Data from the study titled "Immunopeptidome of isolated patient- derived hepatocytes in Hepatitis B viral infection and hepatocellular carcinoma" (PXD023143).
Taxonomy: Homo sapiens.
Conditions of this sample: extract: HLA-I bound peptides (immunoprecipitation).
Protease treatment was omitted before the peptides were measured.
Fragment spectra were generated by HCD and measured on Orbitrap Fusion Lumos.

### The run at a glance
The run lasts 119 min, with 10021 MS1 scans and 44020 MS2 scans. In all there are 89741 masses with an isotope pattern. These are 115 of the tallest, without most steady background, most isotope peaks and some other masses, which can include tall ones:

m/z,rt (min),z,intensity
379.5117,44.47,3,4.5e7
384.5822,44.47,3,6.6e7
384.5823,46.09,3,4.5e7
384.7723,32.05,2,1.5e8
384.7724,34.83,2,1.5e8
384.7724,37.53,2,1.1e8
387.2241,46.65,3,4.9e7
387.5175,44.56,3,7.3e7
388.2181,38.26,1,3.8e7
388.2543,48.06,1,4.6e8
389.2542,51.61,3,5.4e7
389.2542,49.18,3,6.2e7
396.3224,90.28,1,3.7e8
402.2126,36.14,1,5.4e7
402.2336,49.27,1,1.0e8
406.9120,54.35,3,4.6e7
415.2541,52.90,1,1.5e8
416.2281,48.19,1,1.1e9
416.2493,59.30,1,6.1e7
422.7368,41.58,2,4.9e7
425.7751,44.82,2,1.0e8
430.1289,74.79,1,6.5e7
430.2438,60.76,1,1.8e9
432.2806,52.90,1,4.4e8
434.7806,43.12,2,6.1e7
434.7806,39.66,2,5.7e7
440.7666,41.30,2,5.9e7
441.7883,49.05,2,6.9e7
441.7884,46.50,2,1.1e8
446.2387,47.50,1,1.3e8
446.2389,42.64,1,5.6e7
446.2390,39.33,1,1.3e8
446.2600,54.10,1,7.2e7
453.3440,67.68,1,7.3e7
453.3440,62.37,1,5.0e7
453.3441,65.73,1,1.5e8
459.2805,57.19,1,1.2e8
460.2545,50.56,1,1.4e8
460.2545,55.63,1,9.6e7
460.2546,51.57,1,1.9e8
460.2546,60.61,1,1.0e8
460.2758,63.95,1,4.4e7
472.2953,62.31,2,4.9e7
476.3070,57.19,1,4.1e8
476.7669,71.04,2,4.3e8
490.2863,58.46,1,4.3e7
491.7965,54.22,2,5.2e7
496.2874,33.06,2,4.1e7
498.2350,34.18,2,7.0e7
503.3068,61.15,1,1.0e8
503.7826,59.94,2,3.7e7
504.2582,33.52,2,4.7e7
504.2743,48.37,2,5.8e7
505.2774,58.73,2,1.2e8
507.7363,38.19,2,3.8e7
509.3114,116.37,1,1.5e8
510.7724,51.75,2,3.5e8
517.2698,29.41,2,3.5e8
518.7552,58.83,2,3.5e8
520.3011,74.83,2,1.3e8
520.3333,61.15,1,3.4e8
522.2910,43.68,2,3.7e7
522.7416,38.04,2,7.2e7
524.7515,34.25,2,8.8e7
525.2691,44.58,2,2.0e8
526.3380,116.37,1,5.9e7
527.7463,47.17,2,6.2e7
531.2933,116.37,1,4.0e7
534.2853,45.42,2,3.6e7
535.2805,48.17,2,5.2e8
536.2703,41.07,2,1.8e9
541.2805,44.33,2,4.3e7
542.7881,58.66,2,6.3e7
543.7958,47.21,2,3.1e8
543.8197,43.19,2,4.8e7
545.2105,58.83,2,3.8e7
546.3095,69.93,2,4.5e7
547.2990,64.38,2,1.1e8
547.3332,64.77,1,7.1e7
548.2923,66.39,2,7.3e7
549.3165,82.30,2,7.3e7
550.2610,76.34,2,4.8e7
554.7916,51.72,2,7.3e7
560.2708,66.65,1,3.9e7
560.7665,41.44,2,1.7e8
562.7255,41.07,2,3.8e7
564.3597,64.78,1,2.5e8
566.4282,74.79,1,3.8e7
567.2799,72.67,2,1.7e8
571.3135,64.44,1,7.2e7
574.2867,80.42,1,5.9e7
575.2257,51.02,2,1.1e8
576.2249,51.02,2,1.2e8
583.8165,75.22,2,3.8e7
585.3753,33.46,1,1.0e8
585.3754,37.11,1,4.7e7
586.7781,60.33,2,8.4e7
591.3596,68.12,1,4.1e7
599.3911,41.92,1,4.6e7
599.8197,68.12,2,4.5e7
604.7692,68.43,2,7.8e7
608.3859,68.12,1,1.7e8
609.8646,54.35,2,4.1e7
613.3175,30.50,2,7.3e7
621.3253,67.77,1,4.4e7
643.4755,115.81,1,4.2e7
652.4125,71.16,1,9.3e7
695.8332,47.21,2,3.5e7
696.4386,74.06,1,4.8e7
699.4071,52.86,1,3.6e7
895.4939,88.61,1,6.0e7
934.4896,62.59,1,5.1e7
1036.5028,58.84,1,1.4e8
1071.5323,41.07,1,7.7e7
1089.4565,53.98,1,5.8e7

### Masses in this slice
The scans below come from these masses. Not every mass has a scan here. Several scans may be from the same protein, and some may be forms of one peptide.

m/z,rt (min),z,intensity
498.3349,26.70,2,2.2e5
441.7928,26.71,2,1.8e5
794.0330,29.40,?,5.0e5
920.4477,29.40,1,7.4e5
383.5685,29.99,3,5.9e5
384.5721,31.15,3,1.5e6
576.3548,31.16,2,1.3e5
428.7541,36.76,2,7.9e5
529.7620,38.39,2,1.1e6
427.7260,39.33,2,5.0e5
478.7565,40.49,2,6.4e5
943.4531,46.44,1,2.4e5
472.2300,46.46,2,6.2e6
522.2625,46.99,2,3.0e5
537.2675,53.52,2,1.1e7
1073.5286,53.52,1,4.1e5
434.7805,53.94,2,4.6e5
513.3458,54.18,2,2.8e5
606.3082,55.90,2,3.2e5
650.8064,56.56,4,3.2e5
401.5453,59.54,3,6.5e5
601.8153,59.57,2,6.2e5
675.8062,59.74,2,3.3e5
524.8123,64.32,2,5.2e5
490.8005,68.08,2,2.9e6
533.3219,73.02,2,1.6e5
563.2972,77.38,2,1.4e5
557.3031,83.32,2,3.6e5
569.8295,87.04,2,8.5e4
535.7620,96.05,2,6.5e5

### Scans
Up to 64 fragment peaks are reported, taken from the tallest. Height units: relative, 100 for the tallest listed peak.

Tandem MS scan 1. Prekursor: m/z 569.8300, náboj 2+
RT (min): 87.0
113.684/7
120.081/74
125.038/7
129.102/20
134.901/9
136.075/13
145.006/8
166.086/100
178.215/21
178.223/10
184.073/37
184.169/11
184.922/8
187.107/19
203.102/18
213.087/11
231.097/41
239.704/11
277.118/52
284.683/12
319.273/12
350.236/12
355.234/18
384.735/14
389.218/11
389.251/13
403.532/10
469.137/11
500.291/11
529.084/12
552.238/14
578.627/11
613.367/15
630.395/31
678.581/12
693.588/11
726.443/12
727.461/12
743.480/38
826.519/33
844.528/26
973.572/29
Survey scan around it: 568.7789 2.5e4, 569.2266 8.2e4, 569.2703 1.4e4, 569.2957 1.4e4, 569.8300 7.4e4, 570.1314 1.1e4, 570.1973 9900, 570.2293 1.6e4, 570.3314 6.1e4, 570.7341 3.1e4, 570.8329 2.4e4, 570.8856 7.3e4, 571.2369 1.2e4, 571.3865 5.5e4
Candidates, best first: {"KFIQLLTEF": "almost certain"}
From: ATPase family AAA domain-containing protein 5 (ATAD5, Q96QE3)
Assigned peaks: [(120.08, "immonium F"), (166.09, "y1"), (203.10, "TE-CO internal"), (213.09, "TE-H2O internal"), (231.10, "TE internal"), (277.12, "y2-H2O"), (355.23, "IQL internal"), (389.22, "FIQ internal"), (389.25, "b3"), (500.29, "b4-NH3"), (613.37, "b5-NH3"), (630.40, "b5"), (743.48, "b6"), (826.52, "b7-H2O"), (844.53, "b7"), (973.57, "b8")]

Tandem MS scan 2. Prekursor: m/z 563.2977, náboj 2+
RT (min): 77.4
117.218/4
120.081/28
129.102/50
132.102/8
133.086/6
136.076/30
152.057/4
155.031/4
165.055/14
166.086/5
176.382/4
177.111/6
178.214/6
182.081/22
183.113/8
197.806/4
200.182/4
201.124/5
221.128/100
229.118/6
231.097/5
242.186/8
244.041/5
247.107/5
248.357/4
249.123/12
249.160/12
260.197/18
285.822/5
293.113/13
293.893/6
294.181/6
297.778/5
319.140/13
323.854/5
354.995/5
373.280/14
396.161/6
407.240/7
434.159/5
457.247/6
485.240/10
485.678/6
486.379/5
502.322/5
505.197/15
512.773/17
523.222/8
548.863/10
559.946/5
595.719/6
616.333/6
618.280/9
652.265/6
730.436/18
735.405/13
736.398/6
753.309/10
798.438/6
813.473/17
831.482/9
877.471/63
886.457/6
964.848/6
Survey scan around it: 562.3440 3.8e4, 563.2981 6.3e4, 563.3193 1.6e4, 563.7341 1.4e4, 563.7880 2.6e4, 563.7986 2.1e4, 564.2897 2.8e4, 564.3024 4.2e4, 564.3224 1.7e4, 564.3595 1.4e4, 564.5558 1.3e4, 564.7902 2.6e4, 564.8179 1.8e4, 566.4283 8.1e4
Candidates, best first: {"TFM(+15.99)DLELKL": "almost certain"}
From: Structural maintenance of chromosomes flexible hinge domain-containing protein 1 (SMCHD1, A6NHR9)
Assigned peaks: [(120.08, "immonium F"), (132.10, "y1"), (201.12, "DL-CO internal"), (221.13, "a2"), (229.12, "DL internal"), (242.19, "y2-H2O"), (249.12, "b2"), (260.20, "y2"), (373.28, "y3"), (396.16, "b3"), (502.32, "y4"), (505.20, "M(+15.99)DLE internal"), (512.77, "y8 2+"), (523.22, "FM(+15.99)DL internal"), (730.44, "y6"), (753.31, "b6"), (813.47, "y7-CH4SO"), (877.47, "y7")]

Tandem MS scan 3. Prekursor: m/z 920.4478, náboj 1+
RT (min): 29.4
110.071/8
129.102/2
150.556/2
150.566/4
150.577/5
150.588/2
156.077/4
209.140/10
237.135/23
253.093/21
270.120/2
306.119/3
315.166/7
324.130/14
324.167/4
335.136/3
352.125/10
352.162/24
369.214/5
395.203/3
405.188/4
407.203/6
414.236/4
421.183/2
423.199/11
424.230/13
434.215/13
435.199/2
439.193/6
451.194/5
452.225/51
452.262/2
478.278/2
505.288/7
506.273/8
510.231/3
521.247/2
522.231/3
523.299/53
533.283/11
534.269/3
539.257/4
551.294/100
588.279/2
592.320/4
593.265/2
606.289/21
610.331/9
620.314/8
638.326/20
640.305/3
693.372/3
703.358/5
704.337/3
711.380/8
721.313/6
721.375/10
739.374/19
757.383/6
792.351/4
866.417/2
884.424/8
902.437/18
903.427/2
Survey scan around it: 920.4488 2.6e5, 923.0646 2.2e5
Candidates, best first: {"KADHVSTY": "almost certain"}
From: HLA class II histocompatibility antigen, DP alpha 1 chain (HLA-DPA1, P20036)
Assigned peaks: [(110.07, "immonium H"), (209.14, "HV-CO internal"), (237.14, "HV internal"), (253.09, "DH internal"), (315.17, "b3"), (324.13, "ADH internal"), (324.17, "HVS internal"), (352.16, "DHV internal"), (423.20, "ADHV internal"), (424.23, "a4"), (434.22, "b4-H2O"), (435.20, "b4-NH3"), (439.19, "DHVS internal"), (452.23, "b4"), (523.30, "a5"), (533.28, "b5-H2O"), (534.27, "b5-NH3"), (551.29, "b5"), (588.28, "y5-H2O"), (606.29, "y5"), (610.33, "a6"), (620.31, "b6-H2O"), (638.33, "b6"), (711.38, "a7"), (721.31, "y6"), (739.37, "b7"), (792.35, "y7"), (902.44, "prec-H2O"), (903.43, "prec-NH3")]

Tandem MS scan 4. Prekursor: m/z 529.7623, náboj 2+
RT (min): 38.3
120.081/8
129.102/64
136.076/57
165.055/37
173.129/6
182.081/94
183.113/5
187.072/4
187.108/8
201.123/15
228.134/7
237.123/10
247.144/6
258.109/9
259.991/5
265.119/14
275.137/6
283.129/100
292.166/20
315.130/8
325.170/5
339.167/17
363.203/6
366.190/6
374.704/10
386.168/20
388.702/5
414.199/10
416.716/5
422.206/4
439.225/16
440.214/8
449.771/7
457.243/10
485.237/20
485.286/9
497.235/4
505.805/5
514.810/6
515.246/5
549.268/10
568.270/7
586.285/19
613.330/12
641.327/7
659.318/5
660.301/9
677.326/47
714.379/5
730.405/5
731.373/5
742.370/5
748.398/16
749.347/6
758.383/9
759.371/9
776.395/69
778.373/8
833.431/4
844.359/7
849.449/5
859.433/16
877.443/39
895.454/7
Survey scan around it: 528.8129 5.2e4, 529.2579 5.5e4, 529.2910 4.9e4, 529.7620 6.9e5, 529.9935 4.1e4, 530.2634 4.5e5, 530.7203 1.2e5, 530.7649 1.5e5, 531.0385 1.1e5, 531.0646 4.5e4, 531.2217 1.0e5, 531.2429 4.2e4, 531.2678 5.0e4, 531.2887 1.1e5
Candidates, best first: {"YKAGEQVTY": "almost certain"}
From: Complement factor H (CFH, P08603)
Assigned peaks: [(136.08, "immonium Y"), (173.13, "VT-CO internal"), (182.08, "y1"), (183.11, "VT-H2O internal"), (187.07, "GE internal"), (201.12, "VT internal"), (228.13, "QV internal"), (258.11, "EQ internal"), (265.12, "y2-H2O"), (275.14, "b5 2+"), (283.13, "y2"), (292.17, "b2"), (315.13, "GEQ internal"), (339.17, "b6 2+"), (363.20, "b3"), (386.17, "AGEQ internal"), (388.70, "b7 2+"), (414.20, "GEQV internal"), (439.23, "b8 2+"), (549.27, "b5"), (659.32, "b6-H2O"), (660.30, "b6-NH3"), (677.33, "b6"), (748.40, "a7"), (749.35, "y7-H2O"), (758.38, "b7-H2O"), (759.37, "b7-NH3"), (776.40, "b7"), (849.45, "a8"), (859.43, "b8-H2O"), (877.44, "b8"), (895.45, "y8")]

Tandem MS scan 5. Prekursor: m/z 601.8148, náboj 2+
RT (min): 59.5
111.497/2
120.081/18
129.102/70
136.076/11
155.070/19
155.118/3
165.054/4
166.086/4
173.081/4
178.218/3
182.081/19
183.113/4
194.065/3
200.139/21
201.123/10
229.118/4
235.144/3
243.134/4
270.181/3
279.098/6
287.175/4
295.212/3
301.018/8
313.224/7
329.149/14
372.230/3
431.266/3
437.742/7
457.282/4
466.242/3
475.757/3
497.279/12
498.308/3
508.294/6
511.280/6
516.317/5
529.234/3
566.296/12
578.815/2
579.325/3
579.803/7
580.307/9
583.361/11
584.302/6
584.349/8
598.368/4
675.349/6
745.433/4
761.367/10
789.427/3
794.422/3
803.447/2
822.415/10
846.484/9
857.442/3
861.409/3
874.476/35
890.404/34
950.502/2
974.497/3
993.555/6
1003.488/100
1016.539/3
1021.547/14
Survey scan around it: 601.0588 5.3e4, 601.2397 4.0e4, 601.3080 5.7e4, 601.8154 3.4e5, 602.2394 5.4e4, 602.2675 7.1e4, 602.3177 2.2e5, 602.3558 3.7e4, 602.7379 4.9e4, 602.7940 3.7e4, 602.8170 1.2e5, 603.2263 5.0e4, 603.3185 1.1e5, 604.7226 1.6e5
Candidates, best first: {"AKIERFEFY": "almost certain"}
From: Fucose mutarotase (FUOM, A2VDF0)
Assigned peaks: [(120.08, "immonium F"), (136.08, "immonium Y"), (182.08, "y1"), (183.11, "b2-NH3"), (200.14, "b2"), (243.13, "IE internal"), (295.21, "b3-H2O"), (313.22, "b3"), (329.15, "y2"), (437.74, "b7 2+"), (511.28, "b8 2+"), (566.30, "y8 2+"), (598.37, "b5"), (745.43, "b6"), (761.37, "y5"), (846.48, "a7"), (874.48, "b7"), (890.40, "y6"), (993.56, "a8"), (1003.49, "y7"), (1021.55, "b8")]

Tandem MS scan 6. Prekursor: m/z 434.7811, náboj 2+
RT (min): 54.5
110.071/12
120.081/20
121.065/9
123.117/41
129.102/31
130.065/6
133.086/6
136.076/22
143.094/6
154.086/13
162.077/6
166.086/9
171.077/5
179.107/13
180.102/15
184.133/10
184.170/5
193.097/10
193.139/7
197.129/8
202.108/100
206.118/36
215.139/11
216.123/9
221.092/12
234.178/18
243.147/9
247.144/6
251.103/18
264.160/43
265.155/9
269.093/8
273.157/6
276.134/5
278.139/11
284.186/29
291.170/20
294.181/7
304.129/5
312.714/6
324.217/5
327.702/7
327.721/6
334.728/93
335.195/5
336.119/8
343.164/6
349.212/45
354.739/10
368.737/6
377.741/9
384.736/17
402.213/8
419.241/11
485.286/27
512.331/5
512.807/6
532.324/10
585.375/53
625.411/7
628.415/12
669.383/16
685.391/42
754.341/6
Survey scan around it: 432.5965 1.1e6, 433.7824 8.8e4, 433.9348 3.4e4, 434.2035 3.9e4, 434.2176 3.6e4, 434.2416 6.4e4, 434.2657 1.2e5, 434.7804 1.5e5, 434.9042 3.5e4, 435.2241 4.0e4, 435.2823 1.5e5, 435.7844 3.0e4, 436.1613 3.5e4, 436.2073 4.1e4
Candidates, best first: no peptide assigned

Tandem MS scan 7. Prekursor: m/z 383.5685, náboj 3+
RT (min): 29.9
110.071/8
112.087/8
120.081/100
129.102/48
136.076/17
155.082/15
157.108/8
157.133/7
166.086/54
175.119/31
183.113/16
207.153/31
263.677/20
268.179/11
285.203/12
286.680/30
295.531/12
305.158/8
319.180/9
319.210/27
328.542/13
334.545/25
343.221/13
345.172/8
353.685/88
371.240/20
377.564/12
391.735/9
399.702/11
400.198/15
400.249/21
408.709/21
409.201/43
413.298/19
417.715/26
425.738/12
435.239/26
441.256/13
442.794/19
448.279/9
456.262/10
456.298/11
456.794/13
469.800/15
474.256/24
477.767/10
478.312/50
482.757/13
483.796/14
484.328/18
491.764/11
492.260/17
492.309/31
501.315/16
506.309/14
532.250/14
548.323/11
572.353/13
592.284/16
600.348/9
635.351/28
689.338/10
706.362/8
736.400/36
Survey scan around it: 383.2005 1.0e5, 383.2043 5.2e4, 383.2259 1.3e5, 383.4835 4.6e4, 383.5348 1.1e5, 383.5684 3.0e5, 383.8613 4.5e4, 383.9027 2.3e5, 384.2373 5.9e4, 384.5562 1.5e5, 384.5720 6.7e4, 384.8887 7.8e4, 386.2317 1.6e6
Candidates, best first: {"RKKTERLAF": "almost certain"}
From: Constitutive coactivator of PPAR-gamma-like protein 1 (FAM120A, Q9NZB2)
Assigned peaks: [(112.09, "immonium R-NH3"), (120.08, "immonium F"), (166.09, "y1"), (207.15, "b3 2+"), (268.18, "b2-NH3"), (285.20, "b2"), (377.56, "prec-H2O 3+"), (391.74, "b6-NH3 2+"), (400.25, "b6 2+"), (413.30, "b3"), (448.28, "b7-NH3 2+"), (456.79, "b7 2+"), (483.80, "b8-NH3 2+"), (492.31, "b8 2+"), (506.31, "y4"), (635.35, "y5"), (736.40, "y6")]

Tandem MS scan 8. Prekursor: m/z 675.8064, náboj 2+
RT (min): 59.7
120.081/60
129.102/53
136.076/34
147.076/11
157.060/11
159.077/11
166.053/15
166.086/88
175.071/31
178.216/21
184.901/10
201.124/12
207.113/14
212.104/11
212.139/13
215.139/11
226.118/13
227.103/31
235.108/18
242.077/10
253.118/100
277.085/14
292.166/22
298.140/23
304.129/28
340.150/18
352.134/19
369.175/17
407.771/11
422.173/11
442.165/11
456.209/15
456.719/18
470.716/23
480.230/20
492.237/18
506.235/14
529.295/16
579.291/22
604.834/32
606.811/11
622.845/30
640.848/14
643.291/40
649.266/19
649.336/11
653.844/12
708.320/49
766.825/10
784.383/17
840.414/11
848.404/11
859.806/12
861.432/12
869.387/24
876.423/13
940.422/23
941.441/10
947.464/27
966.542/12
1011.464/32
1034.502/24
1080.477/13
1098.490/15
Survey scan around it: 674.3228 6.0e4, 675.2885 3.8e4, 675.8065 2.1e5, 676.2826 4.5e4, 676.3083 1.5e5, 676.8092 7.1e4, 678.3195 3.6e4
Candidates, best first: {"YKM(+15.99)GFPEAASSF": "almost certain"}
From: Sterol carrier protein 2 (SCP2, P22307)
Assigned peaks: [(120.08, "immonium F"), (136.08, "immonium Y"), (147.08, "SS-CO internal"), (157.06, "SS-H2O internal"), (159.08, "AS internal"), (166.09, "y1"), (175.07, "SS internal"), (227.10, "PE internal"), (235.11, "y2-H2O"), (253.12, "y2"), (292.17, "b2"), (298.14, "PEA internal"), (340.15, "y3"), (352.13, "M(+15.99)GF internal"), (369.18, "PEAA internal"), (422.17, "b3-NH3"), (456.21, "PEAAS internal"), (470.72, "b8 2+"), (480.23, "KM(+15.99)GF internal"), (506.24, "b9 2+"), (579.29, "b5-CH4SO"), (643.29, "b5"), (708.32, "y7"), (869.39, "b7"), (876.42, "b8-CH4SO"), (940.42, "b8"), (947.46, "b9-CH4SO"), (1011.46, "b9"), (1080.48, "b10-H2O"), (1098.49, "b10")]

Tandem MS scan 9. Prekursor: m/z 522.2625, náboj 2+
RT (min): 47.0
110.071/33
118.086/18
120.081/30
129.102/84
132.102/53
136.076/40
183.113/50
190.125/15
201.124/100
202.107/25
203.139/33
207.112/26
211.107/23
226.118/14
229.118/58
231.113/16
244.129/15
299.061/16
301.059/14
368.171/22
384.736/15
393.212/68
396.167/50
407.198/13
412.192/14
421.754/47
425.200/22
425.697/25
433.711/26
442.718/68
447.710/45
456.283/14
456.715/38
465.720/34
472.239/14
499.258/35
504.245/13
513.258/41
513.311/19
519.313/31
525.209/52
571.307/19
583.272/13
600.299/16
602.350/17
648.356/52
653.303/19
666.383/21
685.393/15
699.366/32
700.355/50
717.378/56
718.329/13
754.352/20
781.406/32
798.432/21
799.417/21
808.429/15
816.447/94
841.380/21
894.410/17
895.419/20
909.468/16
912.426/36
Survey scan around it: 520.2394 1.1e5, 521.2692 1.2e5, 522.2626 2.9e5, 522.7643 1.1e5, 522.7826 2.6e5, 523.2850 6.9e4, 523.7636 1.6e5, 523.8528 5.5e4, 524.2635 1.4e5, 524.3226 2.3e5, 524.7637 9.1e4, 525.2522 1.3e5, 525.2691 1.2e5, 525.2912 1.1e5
Candidates, best first: {"(-17.03)-QFHEKTSAL": "almost certain"}
From: Nesprin-2 (SYNE2, Q8WXH0)
Assigned peaks: [(110.07, "immonium H"), (120.08, "immonium F"), (132.10, "y1"), (203.14, "y2"), (231.11, "a2"), (368.17, "a3"), (393.21, "y7 2+"), (396.17, "b3"), (412.19, "b7-H2O 2+"), (447.71, "b8-H2O 2+"), (456.72, "b8 2+"), (513.26, "prec-H2O 2+"), (519.31, "y5"), (525.21, "b4"), (648.36, "y6"), (653.30, "b5"), (754.35, "b6"), (841.38, "b7"), (894.41, "b8-H2O"), (912.43, "b8")]

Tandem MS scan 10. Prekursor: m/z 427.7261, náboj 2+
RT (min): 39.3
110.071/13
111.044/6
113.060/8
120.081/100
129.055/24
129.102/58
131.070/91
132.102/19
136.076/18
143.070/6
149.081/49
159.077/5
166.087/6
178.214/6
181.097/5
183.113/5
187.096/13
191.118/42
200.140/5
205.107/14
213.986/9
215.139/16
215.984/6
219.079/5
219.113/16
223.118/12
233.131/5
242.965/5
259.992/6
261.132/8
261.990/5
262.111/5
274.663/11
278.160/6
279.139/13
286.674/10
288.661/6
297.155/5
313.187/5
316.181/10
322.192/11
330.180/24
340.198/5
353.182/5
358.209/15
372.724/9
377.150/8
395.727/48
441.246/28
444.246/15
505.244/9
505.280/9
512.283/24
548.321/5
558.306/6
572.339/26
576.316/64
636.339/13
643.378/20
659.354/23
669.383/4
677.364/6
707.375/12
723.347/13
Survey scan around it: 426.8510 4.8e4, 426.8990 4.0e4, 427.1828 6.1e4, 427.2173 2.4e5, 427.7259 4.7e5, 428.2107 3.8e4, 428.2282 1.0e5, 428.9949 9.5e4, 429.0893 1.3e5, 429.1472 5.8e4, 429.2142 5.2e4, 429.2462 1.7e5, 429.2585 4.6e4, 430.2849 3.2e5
Candidates, best first: {"FAKSAAM(+15.99)L": "almost certain"}
From: Sorting nexin-2 (SNX2, O60749)
Assigned peaks: [(120.08, "immonium F"), (132.10, "y1"), (191.12, "a2"), (215.14, "y2-CH4SO"), (219.11, "b2"), (279.14, "y2"), (288.66, "b6 2+"), (330.18, "b3-NH3"), (358.21, "AKSA internal"), (377.15, "SAAM(+15.99) internal"), (395.73, "prec-CH4SO 2+"), (444.25, "y5-CH4SO"), (505.28, "b5"), (548.32, "a6"), (558.31, "b6-H2O"), (572.34, "y6-CH4SO"), (576.32, "b6"), (636.34, "y6"), (643.38, "y7-CH4SO"), (659.35, "b7-CH4SO"), (707.38, "y7"), (723.35, "b7")]

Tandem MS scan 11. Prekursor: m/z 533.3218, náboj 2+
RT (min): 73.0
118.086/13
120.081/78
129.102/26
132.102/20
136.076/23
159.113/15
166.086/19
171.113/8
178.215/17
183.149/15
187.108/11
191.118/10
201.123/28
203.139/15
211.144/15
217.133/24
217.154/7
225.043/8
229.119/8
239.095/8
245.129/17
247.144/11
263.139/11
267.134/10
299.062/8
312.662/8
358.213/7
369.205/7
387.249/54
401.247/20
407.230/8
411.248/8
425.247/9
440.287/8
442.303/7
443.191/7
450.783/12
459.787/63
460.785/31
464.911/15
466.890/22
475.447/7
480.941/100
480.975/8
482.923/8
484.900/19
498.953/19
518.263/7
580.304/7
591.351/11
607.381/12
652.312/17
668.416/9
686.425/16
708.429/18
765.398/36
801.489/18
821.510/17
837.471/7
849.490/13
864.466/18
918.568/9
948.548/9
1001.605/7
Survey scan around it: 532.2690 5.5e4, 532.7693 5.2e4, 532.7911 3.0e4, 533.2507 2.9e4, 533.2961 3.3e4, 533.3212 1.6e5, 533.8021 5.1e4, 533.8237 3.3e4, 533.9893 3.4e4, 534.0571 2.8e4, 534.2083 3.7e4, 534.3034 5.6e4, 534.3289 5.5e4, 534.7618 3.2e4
Candidates, best first: {"FPLTKVYVV": "almost certain"}
From: CAAX prenyl protease 1 homolog (ZMPSTE24, O75844)
Assigned peaks: [(118.09, "y1"), (120.08, "immonium F"), (136.08, "immonium Y"), (217.13, "a2"), (217.15, "y2"), (245.13, "b2"), (358.21, "b3"), (425.25, "b7 2+"), (440.29, "PLTK internal"), (442.30, "LTKV internal"), (450.78, "y8-H2O 2+"), (459.79, "y8 2+"), (607.38, "y5"), (668.42, "b6-H2O"), (686.43, "b6"), (708.43, "y6"), (821.51, "y7"), (849.49, "b7"), (918.57, "y8"), (948.55, "b8")]

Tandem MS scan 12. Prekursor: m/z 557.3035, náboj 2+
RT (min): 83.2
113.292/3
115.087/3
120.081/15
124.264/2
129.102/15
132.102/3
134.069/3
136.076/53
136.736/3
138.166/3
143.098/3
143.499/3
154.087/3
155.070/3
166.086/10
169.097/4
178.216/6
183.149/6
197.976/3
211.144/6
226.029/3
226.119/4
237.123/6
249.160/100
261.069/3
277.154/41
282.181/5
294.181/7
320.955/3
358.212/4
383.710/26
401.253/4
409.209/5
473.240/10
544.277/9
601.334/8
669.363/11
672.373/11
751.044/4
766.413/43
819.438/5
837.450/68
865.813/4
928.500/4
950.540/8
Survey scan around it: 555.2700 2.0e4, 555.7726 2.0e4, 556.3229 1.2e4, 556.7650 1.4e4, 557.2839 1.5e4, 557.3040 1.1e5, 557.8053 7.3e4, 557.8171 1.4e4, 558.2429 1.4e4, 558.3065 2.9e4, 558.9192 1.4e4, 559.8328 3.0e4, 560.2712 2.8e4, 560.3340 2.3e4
Candidates, best first: {"YIAPLFDKF": "almost certain"}
From: CAAX prenyl protease 1 homolog (ZMPSTE24, O75844)
Assigned peaks: [(120.08, "immonium F"), (136.08, "immonium Y"), (166.09, "y1"), (169.10, "AP internal"), (183.15, "PL-CO internal"), (211.14, "PL internal"), (249.16, "a2"), (277.15, "b2"), (282.18, "IAP internal"), (294.18, "y2"), (358.21, "PLF internal"), (383.71, "y6 2+"), (409.21, "y3"), (473.24, "PLFD internal"), (601.33, "PLFDK internal"), (669.36, "y5"), (766.41, "y6"), (819.44, "y7-H2O"), (837.45, "y7"), (950.54, "y8")]

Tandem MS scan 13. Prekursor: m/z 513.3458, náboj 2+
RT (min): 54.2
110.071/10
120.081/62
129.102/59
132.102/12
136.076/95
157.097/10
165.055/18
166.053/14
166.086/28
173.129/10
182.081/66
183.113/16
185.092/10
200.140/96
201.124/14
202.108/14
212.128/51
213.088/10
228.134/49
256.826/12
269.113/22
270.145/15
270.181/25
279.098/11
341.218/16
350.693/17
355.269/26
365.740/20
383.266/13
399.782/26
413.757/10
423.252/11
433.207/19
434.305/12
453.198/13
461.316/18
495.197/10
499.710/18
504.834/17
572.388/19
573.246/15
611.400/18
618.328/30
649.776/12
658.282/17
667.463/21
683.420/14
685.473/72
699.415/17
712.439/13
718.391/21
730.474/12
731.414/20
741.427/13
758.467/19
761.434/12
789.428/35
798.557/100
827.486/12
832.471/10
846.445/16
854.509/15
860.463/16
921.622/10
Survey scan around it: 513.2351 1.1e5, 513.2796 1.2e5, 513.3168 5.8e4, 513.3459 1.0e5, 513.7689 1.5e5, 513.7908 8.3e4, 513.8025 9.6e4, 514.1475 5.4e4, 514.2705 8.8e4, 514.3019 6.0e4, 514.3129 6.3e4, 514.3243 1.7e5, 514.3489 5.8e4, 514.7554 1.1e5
Candidates, best first: {"NLILRKGVL": "almost certain"}
From: Fucose mutarotase (FUOM, A2VDF0)
Assigned peaks: [(132.10, "y1"), (200.14, "a2"), (228.13, "b2"), (270.18, "y3-H2O"), (341.22, "b3"), (399.78, "y7 2+"), (504.83, "prec-NH3 2+"), (572.39, "y5"), (685.47, "y6"), (798.56, "y7")]

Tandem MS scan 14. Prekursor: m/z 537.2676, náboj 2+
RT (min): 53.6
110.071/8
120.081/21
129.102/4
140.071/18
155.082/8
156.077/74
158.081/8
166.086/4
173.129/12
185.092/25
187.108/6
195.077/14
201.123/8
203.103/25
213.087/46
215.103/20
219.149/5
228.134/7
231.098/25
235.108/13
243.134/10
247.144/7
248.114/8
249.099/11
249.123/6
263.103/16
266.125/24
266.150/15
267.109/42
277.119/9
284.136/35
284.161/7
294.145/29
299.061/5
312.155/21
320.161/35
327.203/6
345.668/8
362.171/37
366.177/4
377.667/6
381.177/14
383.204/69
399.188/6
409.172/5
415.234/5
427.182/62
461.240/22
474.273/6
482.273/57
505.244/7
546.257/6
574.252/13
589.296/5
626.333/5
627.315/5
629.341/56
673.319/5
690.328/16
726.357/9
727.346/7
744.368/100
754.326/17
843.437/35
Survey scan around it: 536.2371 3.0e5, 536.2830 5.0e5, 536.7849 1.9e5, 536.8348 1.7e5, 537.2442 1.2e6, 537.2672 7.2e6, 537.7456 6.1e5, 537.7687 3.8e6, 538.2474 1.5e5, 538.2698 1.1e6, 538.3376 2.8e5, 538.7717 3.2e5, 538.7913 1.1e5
Candidates, best first: {"ETVDFVVQH": "almost certain"}
From: Sulfotransferase 1A1 (SULT1A1, P50225)
Assigned peaks: [(110.07, "immonium H"), (120.08, "immonium F"), (156.08, "y1"), (173.13, "TV-CO internal"), (187.11, "VD-CO internal"), (201.12, "TV internal"), (203.10, "a2"), (213.09, "b2-H2O"), (215.10, "VD internal"), (219.15, "FV-CO internal"), (228.13, "VQ internal"), (231.10, "b2"), (235.11, "DF-CO internal"), (247.14, "FV internal"), (263.10, "DF internal"), (266.13, "y2-H2O"), (267.11, "y2-NH3"), (284.14, "y2"), (312.16, "b3-H2O"), (327.20, "VVQ internal"), (362.17, "VDF internal"), (366.18, "y3-NH3"), (383.20, "y3"), (427.18, "b4-H2O"), (461.24, "VDFV internal"), (474.27, "FVVQ internal"), (482.27, "y4"), (574.25, "b5-H2O"), (629.34, "y5"), (673.32, "b6-H2O"), (726.36, "y6-H2O"), (727.35, "y6-NH3"), (744.37, "y6"), (843.44, "y7")]

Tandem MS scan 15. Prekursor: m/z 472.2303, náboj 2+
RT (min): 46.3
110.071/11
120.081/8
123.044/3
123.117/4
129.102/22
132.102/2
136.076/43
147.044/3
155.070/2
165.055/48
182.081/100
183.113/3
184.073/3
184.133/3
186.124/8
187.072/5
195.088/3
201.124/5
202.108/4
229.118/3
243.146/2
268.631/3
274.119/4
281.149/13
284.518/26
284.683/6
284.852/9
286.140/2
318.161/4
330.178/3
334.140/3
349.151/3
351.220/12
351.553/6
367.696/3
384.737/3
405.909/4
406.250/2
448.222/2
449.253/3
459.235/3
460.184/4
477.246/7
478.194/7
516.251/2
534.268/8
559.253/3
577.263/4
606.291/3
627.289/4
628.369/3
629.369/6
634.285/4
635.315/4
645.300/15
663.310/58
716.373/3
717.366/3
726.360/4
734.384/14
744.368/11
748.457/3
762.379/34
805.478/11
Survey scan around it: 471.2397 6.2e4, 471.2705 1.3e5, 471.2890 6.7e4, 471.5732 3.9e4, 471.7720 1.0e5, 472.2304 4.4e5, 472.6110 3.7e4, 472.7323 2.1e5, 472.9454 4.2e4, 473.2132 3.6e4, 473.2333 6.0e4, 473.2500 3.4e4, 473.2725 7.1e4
Candidates, best first: {"GKGSFGEVY": "almost certain"}
From: Serine/threonine-protein kinase 25 (STK25, O00506)
Assigned peaks: [(120.08, "immonium F"), (136.08, "immonium Y"), (182.08, "y1"), (186.12, "b2"), (187.07, "GE internal"), (201.12, "EV-CO internal"), (229.12, "EV internal"), (243.15, "b3"), (281.15, "y2"), (286.14, "GEV internal"), (330.18, "b4"), (334.14, "FGE internal"), (349.15, "GSFG internal"), (449.25, "a5"), (459.24, "b5-H2O"), (477.25, "b5"), (534.27, "b6"), (635.32, "a7"), (645.30, "b7-H2O"), (663.31, "b7"), (734.38, "a8"), (744.37, "b8-H2O"), (762.38, "b8")]

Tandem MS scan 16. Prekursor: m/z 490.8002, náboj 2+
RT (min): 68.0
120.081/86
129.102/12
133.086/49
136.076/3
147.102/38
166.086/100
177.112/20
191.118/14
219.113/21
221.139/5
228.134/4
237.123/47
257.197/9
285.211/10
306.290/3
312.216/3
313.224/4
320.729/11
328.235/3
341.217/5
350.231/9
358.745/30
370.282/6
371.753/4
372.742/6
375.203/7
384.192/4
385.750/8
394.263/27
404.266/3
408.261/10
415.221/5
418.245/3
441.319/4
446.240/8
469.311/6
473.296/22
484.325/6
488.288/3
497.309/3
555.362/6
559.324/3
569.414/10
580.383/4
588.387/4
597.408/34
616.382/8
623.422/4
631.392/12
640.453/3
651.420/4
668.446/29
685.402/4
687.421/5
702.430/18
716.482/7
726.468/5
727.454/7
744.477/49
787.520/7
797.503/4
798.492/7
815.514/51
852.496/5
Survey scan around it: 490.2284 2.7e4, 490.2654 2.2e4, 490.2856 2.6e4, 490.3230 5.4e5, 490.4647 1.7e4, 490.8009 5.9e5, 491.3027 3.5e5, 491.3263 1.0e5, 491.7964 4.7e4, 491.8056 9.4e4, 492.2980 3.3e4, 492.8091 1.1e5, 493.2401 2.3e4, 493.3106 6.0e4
Candidates, best first: {"KKIGGIFAF": "almost certain"}
From: Sterol carrier protein 2 (SCP2, P22307)
Assigned peaks: [(120.08, "immonium F"), (166.09, "y1"), (219.11, "y2-H2O"), (228.13, "IGG internal"), (237.12, "y2"), (257.20, "b2"), (341.22, "IGGI internal"), (370.28, "b3"), (372.74, "b7 2+"), (375.20, "GGIF internal"), (384.19, "y3"), (408.26, "b8 2+"), (484.33, "b5"), (569.41, "a6"), (580.38, "b6-NH3"), (597.41, "b6"), (716.48, "a7"), (726.47, "b7-H2O"), (727.45, "b7-NH3"), (744.48, "b7"), (787.52, "a8"), (797.50, "b8-H2O"), (798.49, "b8-NH3"), (815.51, "b8"), (852.50, "y8")]

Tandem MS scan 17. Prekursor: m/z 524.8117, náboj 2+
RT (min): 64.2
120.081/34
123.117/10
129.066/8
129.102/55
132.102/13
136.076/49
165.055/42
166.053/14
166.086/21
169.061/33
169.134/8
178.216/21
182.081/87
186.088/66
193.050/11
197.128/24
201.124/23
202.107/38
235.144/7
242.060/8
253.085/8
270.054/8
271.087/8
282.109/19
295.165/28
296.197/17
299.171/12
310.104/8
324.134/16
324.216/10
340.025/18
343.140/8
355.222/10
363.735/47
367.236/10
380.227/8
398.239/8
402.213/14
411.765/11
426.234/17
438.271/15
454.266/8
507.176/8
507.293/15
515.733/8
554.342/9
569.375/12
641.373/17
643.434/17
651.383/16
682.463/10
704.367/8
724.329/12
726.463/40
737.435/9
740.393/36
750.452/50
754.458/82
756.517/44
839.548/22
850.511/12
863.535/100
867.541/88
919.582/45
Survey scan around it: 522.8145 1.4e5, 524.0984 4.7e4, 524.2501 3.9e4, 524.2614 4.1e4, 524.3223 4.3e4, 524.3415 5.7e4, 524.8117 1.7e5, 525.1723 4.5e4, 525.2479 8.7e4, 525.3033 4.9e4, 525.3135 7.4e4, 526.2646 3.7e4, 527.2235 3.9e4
Candidates, best first: {"GQLVRSILY": "almost certain"}
From: Polyamine-transporting ATPase 13A3 (ATP13A3, Q9H7F0)
Assigned peaks: [(136.08, "immonium Y"), (169.06, "b2-NH3"), (182.08, "y1"), (186.09, "b2"), (201.12, "SI internal"), (295.17, "y2"), (299.17, "b3"), (380.23, "b4-H2O"), (398.24, "b4"), (554.34, "b5"), (641.37, "b6"), (651.38, "y5"), (726.46, "a7"), (737.44, "b7-NH3"), (750.45, "y6"), (754.46, "b7"), (839.55, "a8"), (850.51, "b8-NH3"), (863.54, "y7"), (867.54, "b8")]

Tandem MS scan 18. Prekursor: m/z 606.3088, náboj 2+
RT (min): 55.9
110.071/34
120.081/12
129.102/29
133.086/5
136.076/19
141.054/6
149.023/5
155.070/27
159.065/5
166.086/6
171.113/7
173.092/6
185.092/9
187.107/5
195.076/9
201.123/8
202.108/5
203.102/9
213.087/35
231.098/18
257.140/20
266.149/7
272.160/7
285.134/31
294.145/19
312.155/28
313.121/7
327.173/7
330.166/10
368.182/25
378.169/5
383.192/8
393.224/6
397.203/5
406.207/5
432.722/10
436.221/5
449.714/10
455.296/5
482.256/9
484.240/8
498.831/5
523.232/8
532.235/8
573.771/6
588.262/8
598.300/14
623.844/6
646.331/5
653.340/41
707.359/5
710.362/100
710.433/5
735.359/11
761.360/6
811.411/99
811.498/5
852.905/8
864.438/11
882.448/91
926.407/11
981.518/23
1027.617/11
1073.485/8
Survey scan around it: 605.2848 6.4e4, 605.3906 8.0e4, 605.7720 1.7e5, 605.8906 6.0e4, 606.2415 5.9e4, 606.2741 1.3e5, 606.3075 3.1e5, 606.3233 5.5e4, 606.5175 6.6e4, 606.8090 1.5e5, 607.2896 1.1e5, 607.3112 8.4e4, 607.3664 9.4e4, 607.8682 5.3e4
Candidates, best first: {"ETVATGPYRAF": "almost certain"}
From: Constitutive coactivator of PPAR-gamma-like protein 1 (FAM120A, Q9NZB2)
Assigned peaks: [(120.08, "immonium F"), (136.08, "immonium Y"), (166.09, "y1"), (171.11, "VA internal"), (173.09, "AT internal"), (201.12, "TV internal"), (203.10, "a2"), (213.09, "b2-H2O"), (231.10, "b2"), (272.16, "TVA internal"), (312.16, "b3-H2O"), (327.17, "y5 2+"), (330.17, "b3"), (383.19, "b4-H2O"), (393.22, "y3"), (397.20, "y7-H2O 2+"), (406.21, "y7 2+"), (432.72, "y8-H2O 2+"), (482.26, "y9-H2O 2+"), (484.24, "b5-H2O"), (653.34, "y5"), (710.36, "y6"), (811.41, "y7"), (864.44, "y8-H2O"), (882.45, "y8"), (981.52, "y9")]

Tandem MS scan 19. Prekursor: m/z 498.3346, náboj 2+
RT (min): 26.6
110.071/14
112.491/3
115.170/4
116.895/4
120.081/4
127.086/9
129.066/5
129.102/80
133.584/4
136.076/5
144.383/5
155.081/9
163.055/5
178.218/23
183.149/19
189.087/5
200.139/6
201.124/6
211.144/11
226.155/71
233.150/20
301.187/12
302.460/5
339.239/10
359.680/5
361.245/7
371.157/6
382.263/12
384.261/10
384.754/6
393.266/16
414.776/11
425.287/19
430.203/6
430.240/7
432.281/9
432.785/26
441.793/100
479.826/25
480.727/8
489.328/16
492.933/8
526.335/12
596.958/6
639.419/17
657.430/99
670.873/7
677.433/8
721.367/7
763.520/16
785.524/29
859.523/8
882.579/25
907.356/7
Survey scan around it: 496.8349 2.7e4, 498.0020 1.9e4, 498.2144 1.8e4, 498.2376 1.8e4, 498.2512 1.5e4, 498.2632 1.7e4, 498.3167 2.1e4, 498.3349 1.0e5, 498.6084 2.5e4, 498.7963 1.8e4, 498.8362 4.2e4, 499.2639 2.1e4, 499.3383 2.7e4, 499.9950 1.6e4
Candidates, best first: {"LPKPKAKTL": "almost certain"}
From: Protein THEMIS2 (THEMIS2, Q5TEJ8)
Assigned peaks: [(183.15, "a2"), (200.14, "KA internal"), (211.14, "b2"), (226.16, "PK internal"), (233.15, "y2"), (301.19, "AKT internal"), (339.24, "b3"), (361.25, "y3"), (382.26, "b7 2+"), (384.26, "y7-H2O 2+"), (384.75, "y7-NH3 2+"), (393.27, "y7 2+"), (425.29, "KPKA internal"), (432.28, "y4"), (432.79, "b8 2+"), (441.79, "y8 2+"), (489.33, "prec-H2O 2+"), (526.34, "PKAKT internal"), (639.42, "y6-H2O"), (657.43, "y6"), (763.52, "b7"), (785.52, "y7"), (882.58, "y8")]

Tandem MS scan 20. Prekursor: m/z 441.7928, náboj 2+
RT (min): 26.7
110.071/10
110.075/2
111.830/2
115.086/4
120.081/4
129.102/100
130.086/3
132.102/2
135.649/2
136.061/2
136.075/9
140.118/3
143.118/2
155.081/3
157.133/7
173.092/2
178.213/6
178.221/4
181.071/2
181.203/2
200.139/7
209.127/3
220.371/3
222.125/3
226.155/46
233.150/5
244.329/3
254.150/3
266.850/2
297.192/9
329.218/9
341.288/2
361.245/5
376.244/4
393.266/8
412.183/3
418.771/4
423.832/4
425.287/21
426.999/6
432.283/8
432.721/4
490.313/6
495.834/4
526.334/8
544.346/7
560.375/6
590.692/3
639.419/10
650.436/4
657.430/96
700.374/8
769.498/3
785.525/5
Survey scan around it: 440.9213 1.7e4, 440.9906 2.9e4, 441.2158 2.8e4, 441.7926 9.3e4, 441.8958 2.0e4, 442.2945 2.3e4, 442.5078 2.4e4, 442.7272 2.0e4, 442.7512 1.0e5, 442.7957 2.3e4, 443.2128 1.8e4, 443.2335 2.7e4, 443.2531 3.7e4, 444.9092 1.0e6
Against scan 19, this peptide measures about 113.08 Da lighter. The peaks in common include that scan's y2, y3, y4, y6, y7 and y7 2+. Shifted by that mass, divided by the ion's charge: that scan's b3 to 226.16 (b2 here), b7 to 650.44 (b6 here), b8 2+ to 376.24 (b7 2+ here).
Candidates, best first: {"PKPKAKTL": "almost certain"}
From: Protein THEMIS2 (THEMIS2, Q5TEJ8)
Assigned peaks: [(132.10, "y1"), (200.14, "KA internal"), (209.13, "b2-NH3"), (226.16, "b2"), (233.15, "y2"), (297.19, "PKA internal"), (329.22, "y6 2+"), (361.25, "y3"), (376.24, "b7 2+"), (393.27, "y7 2+"), (425.29, "KPKA internal"), (432.28, "y4"), (526.33, "PKAKT internal"), (560.38, "y5"), (639.42, "y6-H2O"), (650.44, "b6"), (657.43, "y6"), (785.53, "y7")]

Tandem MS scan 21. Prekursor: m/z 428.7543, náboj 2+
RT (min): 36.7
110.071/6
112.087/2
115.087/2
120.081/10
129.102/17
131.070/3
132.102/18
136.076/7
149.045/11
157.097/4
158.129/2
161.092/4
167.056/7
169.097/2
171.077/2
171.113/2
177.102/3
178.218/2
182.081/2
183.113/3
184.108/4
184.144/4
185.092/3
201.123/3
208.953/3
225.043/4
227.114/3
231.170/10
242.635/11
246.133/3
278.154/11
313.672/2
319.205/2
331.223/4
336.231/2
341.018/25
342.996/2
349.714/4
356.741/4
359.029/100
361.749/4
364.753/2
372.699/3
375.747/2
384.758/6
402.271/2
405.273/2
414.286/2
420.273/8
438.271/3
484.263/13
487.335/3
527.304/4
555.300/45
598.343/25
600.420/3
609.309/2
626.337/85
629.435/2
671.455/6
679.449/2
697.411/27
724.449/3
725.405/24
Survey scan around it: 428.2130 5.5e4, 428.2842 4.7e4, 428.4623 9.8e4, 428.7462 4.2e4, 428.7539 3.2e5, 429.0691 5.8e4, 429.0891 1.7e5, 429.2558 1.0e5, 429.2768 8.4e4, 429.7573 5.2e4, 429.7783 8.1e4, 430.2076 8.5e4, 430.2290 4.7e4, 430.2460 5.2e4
Candidates, best first: {"RQAQAAVL": "more likely than not"}
From: Probable rRNA-processing protein EBP2 (EBNA1BP2, Q99848), if the peptide is right
Assigned peaks: [(112.09, "immonium R-NH3"), (132.10, "y1"), (231.17, "y2"), (242.64, "b4 2+"), (278.15, "b5 2+"), (313.67, "b6 2+"), (484.26, "b4"), (527.30, "a5"), (555.30, "b5"), (598.34, "a6"), (609.31, "b6-NH3"), (626.34, "b6"), (697.41, "a7"), (725.41, "b7")]

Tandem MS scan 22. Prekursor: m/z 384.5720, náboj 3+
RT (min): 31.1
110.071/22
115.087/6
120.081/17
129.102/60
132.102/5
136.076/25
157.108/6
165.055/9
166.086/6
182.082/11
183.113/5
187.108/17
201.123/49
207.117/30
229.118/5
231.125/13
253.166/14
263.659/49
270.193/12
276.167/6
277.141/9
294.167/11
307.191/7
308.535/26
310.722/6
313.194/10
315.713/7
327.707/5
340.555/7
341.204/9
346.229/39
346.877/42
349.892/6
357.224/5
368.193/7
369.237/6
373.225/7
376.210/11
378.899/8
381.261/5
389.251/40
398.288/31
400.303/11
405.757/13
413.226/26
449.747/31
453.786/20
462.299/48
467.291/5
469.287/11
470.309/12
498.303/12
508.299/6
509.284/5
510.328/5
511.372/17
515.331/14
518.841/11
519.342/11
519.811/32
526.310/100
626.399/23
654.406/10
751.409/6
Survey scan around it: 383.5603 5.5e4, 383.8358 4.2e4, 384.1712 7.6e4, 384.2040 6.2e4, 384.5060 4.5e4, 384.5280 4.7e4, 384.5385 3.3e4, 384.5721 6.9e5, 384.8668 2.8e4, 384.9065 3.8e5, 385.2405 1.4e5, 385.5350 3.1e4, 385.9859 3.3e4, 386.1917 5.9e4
Candidates, best first: {"DLRLKHRTL": "almost certain"}
From: Caspase recruitment domain-containing protein 10 (CARD10, Q9BWT7)
Assigned peaks: [(110.07, "immonium H"), (132.10, "y1"), (201.12, "a2"), (229.12, "b2"), (263.66, "y4 2+"), (270.19, "LR internal"), (294.17, "HR internal"), (308.54, "y7 3+"), (327.71, "y5 2+"), (346.23, "y8 3+"), (357.22, "a3"), (368.19, "b3-NH3"), (373.23, "b6-H2O 2+"), (378.90, "prec-NH3 3+"), (389.25, "y3"), (398.29, "RLK internal"), (453.79, "y7-NH3 2+"), (462.30, "y7 2+"), (470.31, "a4"), (498.30, "b4"), (508.30, "y4-H2O"), (509.28, "y4-NH3"), (510.33, "y8-NH3 2+"), (511.37, "LRLK internal"), (518.84, "y8 2+"), (519.34, "y8 2+ M+1"), (526.31, "y4"), (626.40, "b5"), (654.41, "y5")]

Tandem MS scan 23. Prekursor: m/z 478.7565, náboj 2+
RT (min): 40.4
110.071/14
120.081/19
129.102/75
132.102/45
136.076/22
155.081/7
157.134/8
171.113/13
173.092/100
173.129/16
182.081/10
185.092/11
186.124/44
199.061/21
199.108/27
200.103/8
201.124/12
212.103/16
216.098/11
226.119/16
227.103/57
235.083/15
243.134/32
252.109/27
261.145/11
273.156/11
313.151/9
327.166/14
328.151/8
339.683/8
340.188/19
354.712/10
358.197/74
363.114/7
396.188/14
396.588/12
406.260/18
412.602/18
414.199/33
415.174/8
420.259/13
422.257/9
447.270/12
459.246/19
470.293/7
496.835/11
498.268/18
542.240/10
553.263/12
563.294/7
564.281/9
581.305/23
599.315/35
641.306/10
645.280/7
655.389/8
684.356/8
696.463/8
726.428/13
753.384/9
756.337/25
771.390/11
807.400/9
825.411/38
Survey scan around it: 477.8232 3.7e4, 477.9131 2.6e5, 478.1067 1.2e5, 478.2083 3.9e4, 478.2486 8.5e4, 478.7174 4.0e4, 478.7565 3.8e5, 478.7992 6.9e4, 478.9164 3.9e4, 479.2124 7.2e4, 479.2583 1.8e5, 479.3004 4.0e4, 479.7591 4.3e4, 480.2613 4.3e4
Candidates, best first: {"GKSPQTPEL": "almost certain"}
From: Constitutive coactivator of PPAR-gamma-like protein 1 (FAM120A, Q9NZB2) (or a close relative)
Assigned peaks: [(132.10, "y1"), (186.12, "b2"), (243.13, "y2-H2O"), (261.15, "y2"), (273.16, "b3"), (313.15, "SPQ internal"), (327.17, "PQT internal"), (328.15, "TPE internal"), (339.68, "b7-H2O 2+"), (340.19, "y3-H2O"), (358.20, "y3"), (414.20, "SPQT internal"), (459.25, "y4"), (498.27, "b5"), (553.26, "PQTPE internal"), (581.31, "b6-H2O"), (599.32, "b6"), (684.36, "y6"), (753.38, "y7-H2O"), (771.39, "y7"), (807.40, "b8-H2O"), (825.41, "b8")]

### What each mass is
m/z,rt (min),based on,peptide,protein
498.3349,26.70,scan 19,LPKPKAKTL,THEMIS2
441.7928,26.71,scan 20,PKPKAKTL,THEMIS2
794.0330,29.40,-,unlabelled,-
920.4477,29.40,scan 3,KADHVSTY,HLA-DPA1
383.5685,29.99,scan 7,RKKTERLAF,FAM120A
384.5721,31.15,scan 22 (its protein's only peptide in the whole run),DLRLKHRTL,CARD10 (rests on one peptide)
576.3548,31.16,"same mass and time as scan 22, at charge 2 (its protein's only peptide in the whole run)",DLRLKHRTL,CARD10 (rests on one peptide)
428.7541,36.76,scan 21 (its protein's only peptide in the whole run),RQAQAAVL (uncertain),"EBNA1BP2, if the peptide is right (rests on one peptide)"
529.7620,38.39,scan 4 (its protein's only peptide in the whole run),YKAGEQVTY,CFH (rests on one peptide)
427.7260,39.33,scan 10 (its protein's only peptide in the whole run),FAKSAAM(+15.99)L,SNX2 (rests on one peptide)
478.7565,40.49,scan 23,GKSPQTPEL,FAM120A (or a close relative)
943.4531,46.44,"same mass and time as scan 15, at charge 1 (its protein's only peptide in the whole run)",GKGSFGEVY,STK25 (rests on one peptide)
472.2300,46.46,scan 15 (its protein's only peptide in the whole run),GKGSFGEVY,STK25 (rests on one peptide)
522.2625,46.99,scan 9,(-17.03)-QFHEKTSAL,SYNE2
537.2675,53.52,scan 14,ETVDFVVQH,SULT1A1
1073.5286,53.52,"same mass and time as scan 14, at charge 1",ETVDFVVQH,SULT1A1
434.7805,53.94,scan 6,unlabelled,-
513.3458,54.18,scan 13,NLILRKGVL,FUOM
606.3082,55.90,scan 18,ETVATGPYRAF,FAM120A
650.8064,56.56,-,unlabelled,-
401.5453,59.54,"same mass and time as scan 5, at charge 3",AKIERFEFY,FUOM
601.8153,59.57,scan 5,AKIERFEFY,FUOM
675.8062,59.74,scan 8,YKM(+15.99)GFPEAASSF,SCP2
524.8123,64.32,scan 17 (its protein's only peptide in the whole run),GQLVRSILY,ATP13A3 (rests on one peptide)
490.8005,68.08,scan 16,KKIGGIFAF,SCP2
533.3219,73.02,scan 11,FPLTKVYVV,ZMPSTE24
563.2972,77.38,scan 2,TFM(+15.99)DLELKL,SMCHD1
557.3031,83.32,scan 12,YIAPLFDKF,ZMPSTE24
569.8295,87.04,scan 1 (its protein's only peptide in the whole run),KFIQLLTEF,ATAD5 (rests on one peptide)
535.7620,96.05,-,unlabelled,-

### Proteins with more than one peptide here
- Scans 5 and 13: 2 peptides of Fucose mutarotase (FUOM, A2VDF0). These scans cover residues 112-120 and 140-148 of its 154 residues.
- Scans 7, 18 and 23: 3 peptides of Constitutive coactivator of PPAR-gamma-like protein 1 (FAM120A, Q9NZB2). These scans cover residues 620-628, 650-658 and 900-910 of its 1118 residues. 1 of the peptides could also come from a close relative.
- Scans 8 and 16: 2 peptides of Sterol carrier protein 2 (SCP2, P22307). These scans cover residues 403-414 and 453-461 of its 547 residues.
- Scans 11 and 12: 2 peptides of CAAX prenyl protease 1 homolog (ZMPSTE24, O75844). These scans cover residues 218-226 and 247-255 of its 475 residues.
- Scans 19 and 20: 2 peptides of Protein THEMIS2 (THEMIS2, Q5TEJ8). These scans cover residues 586-594 of its 643 residues.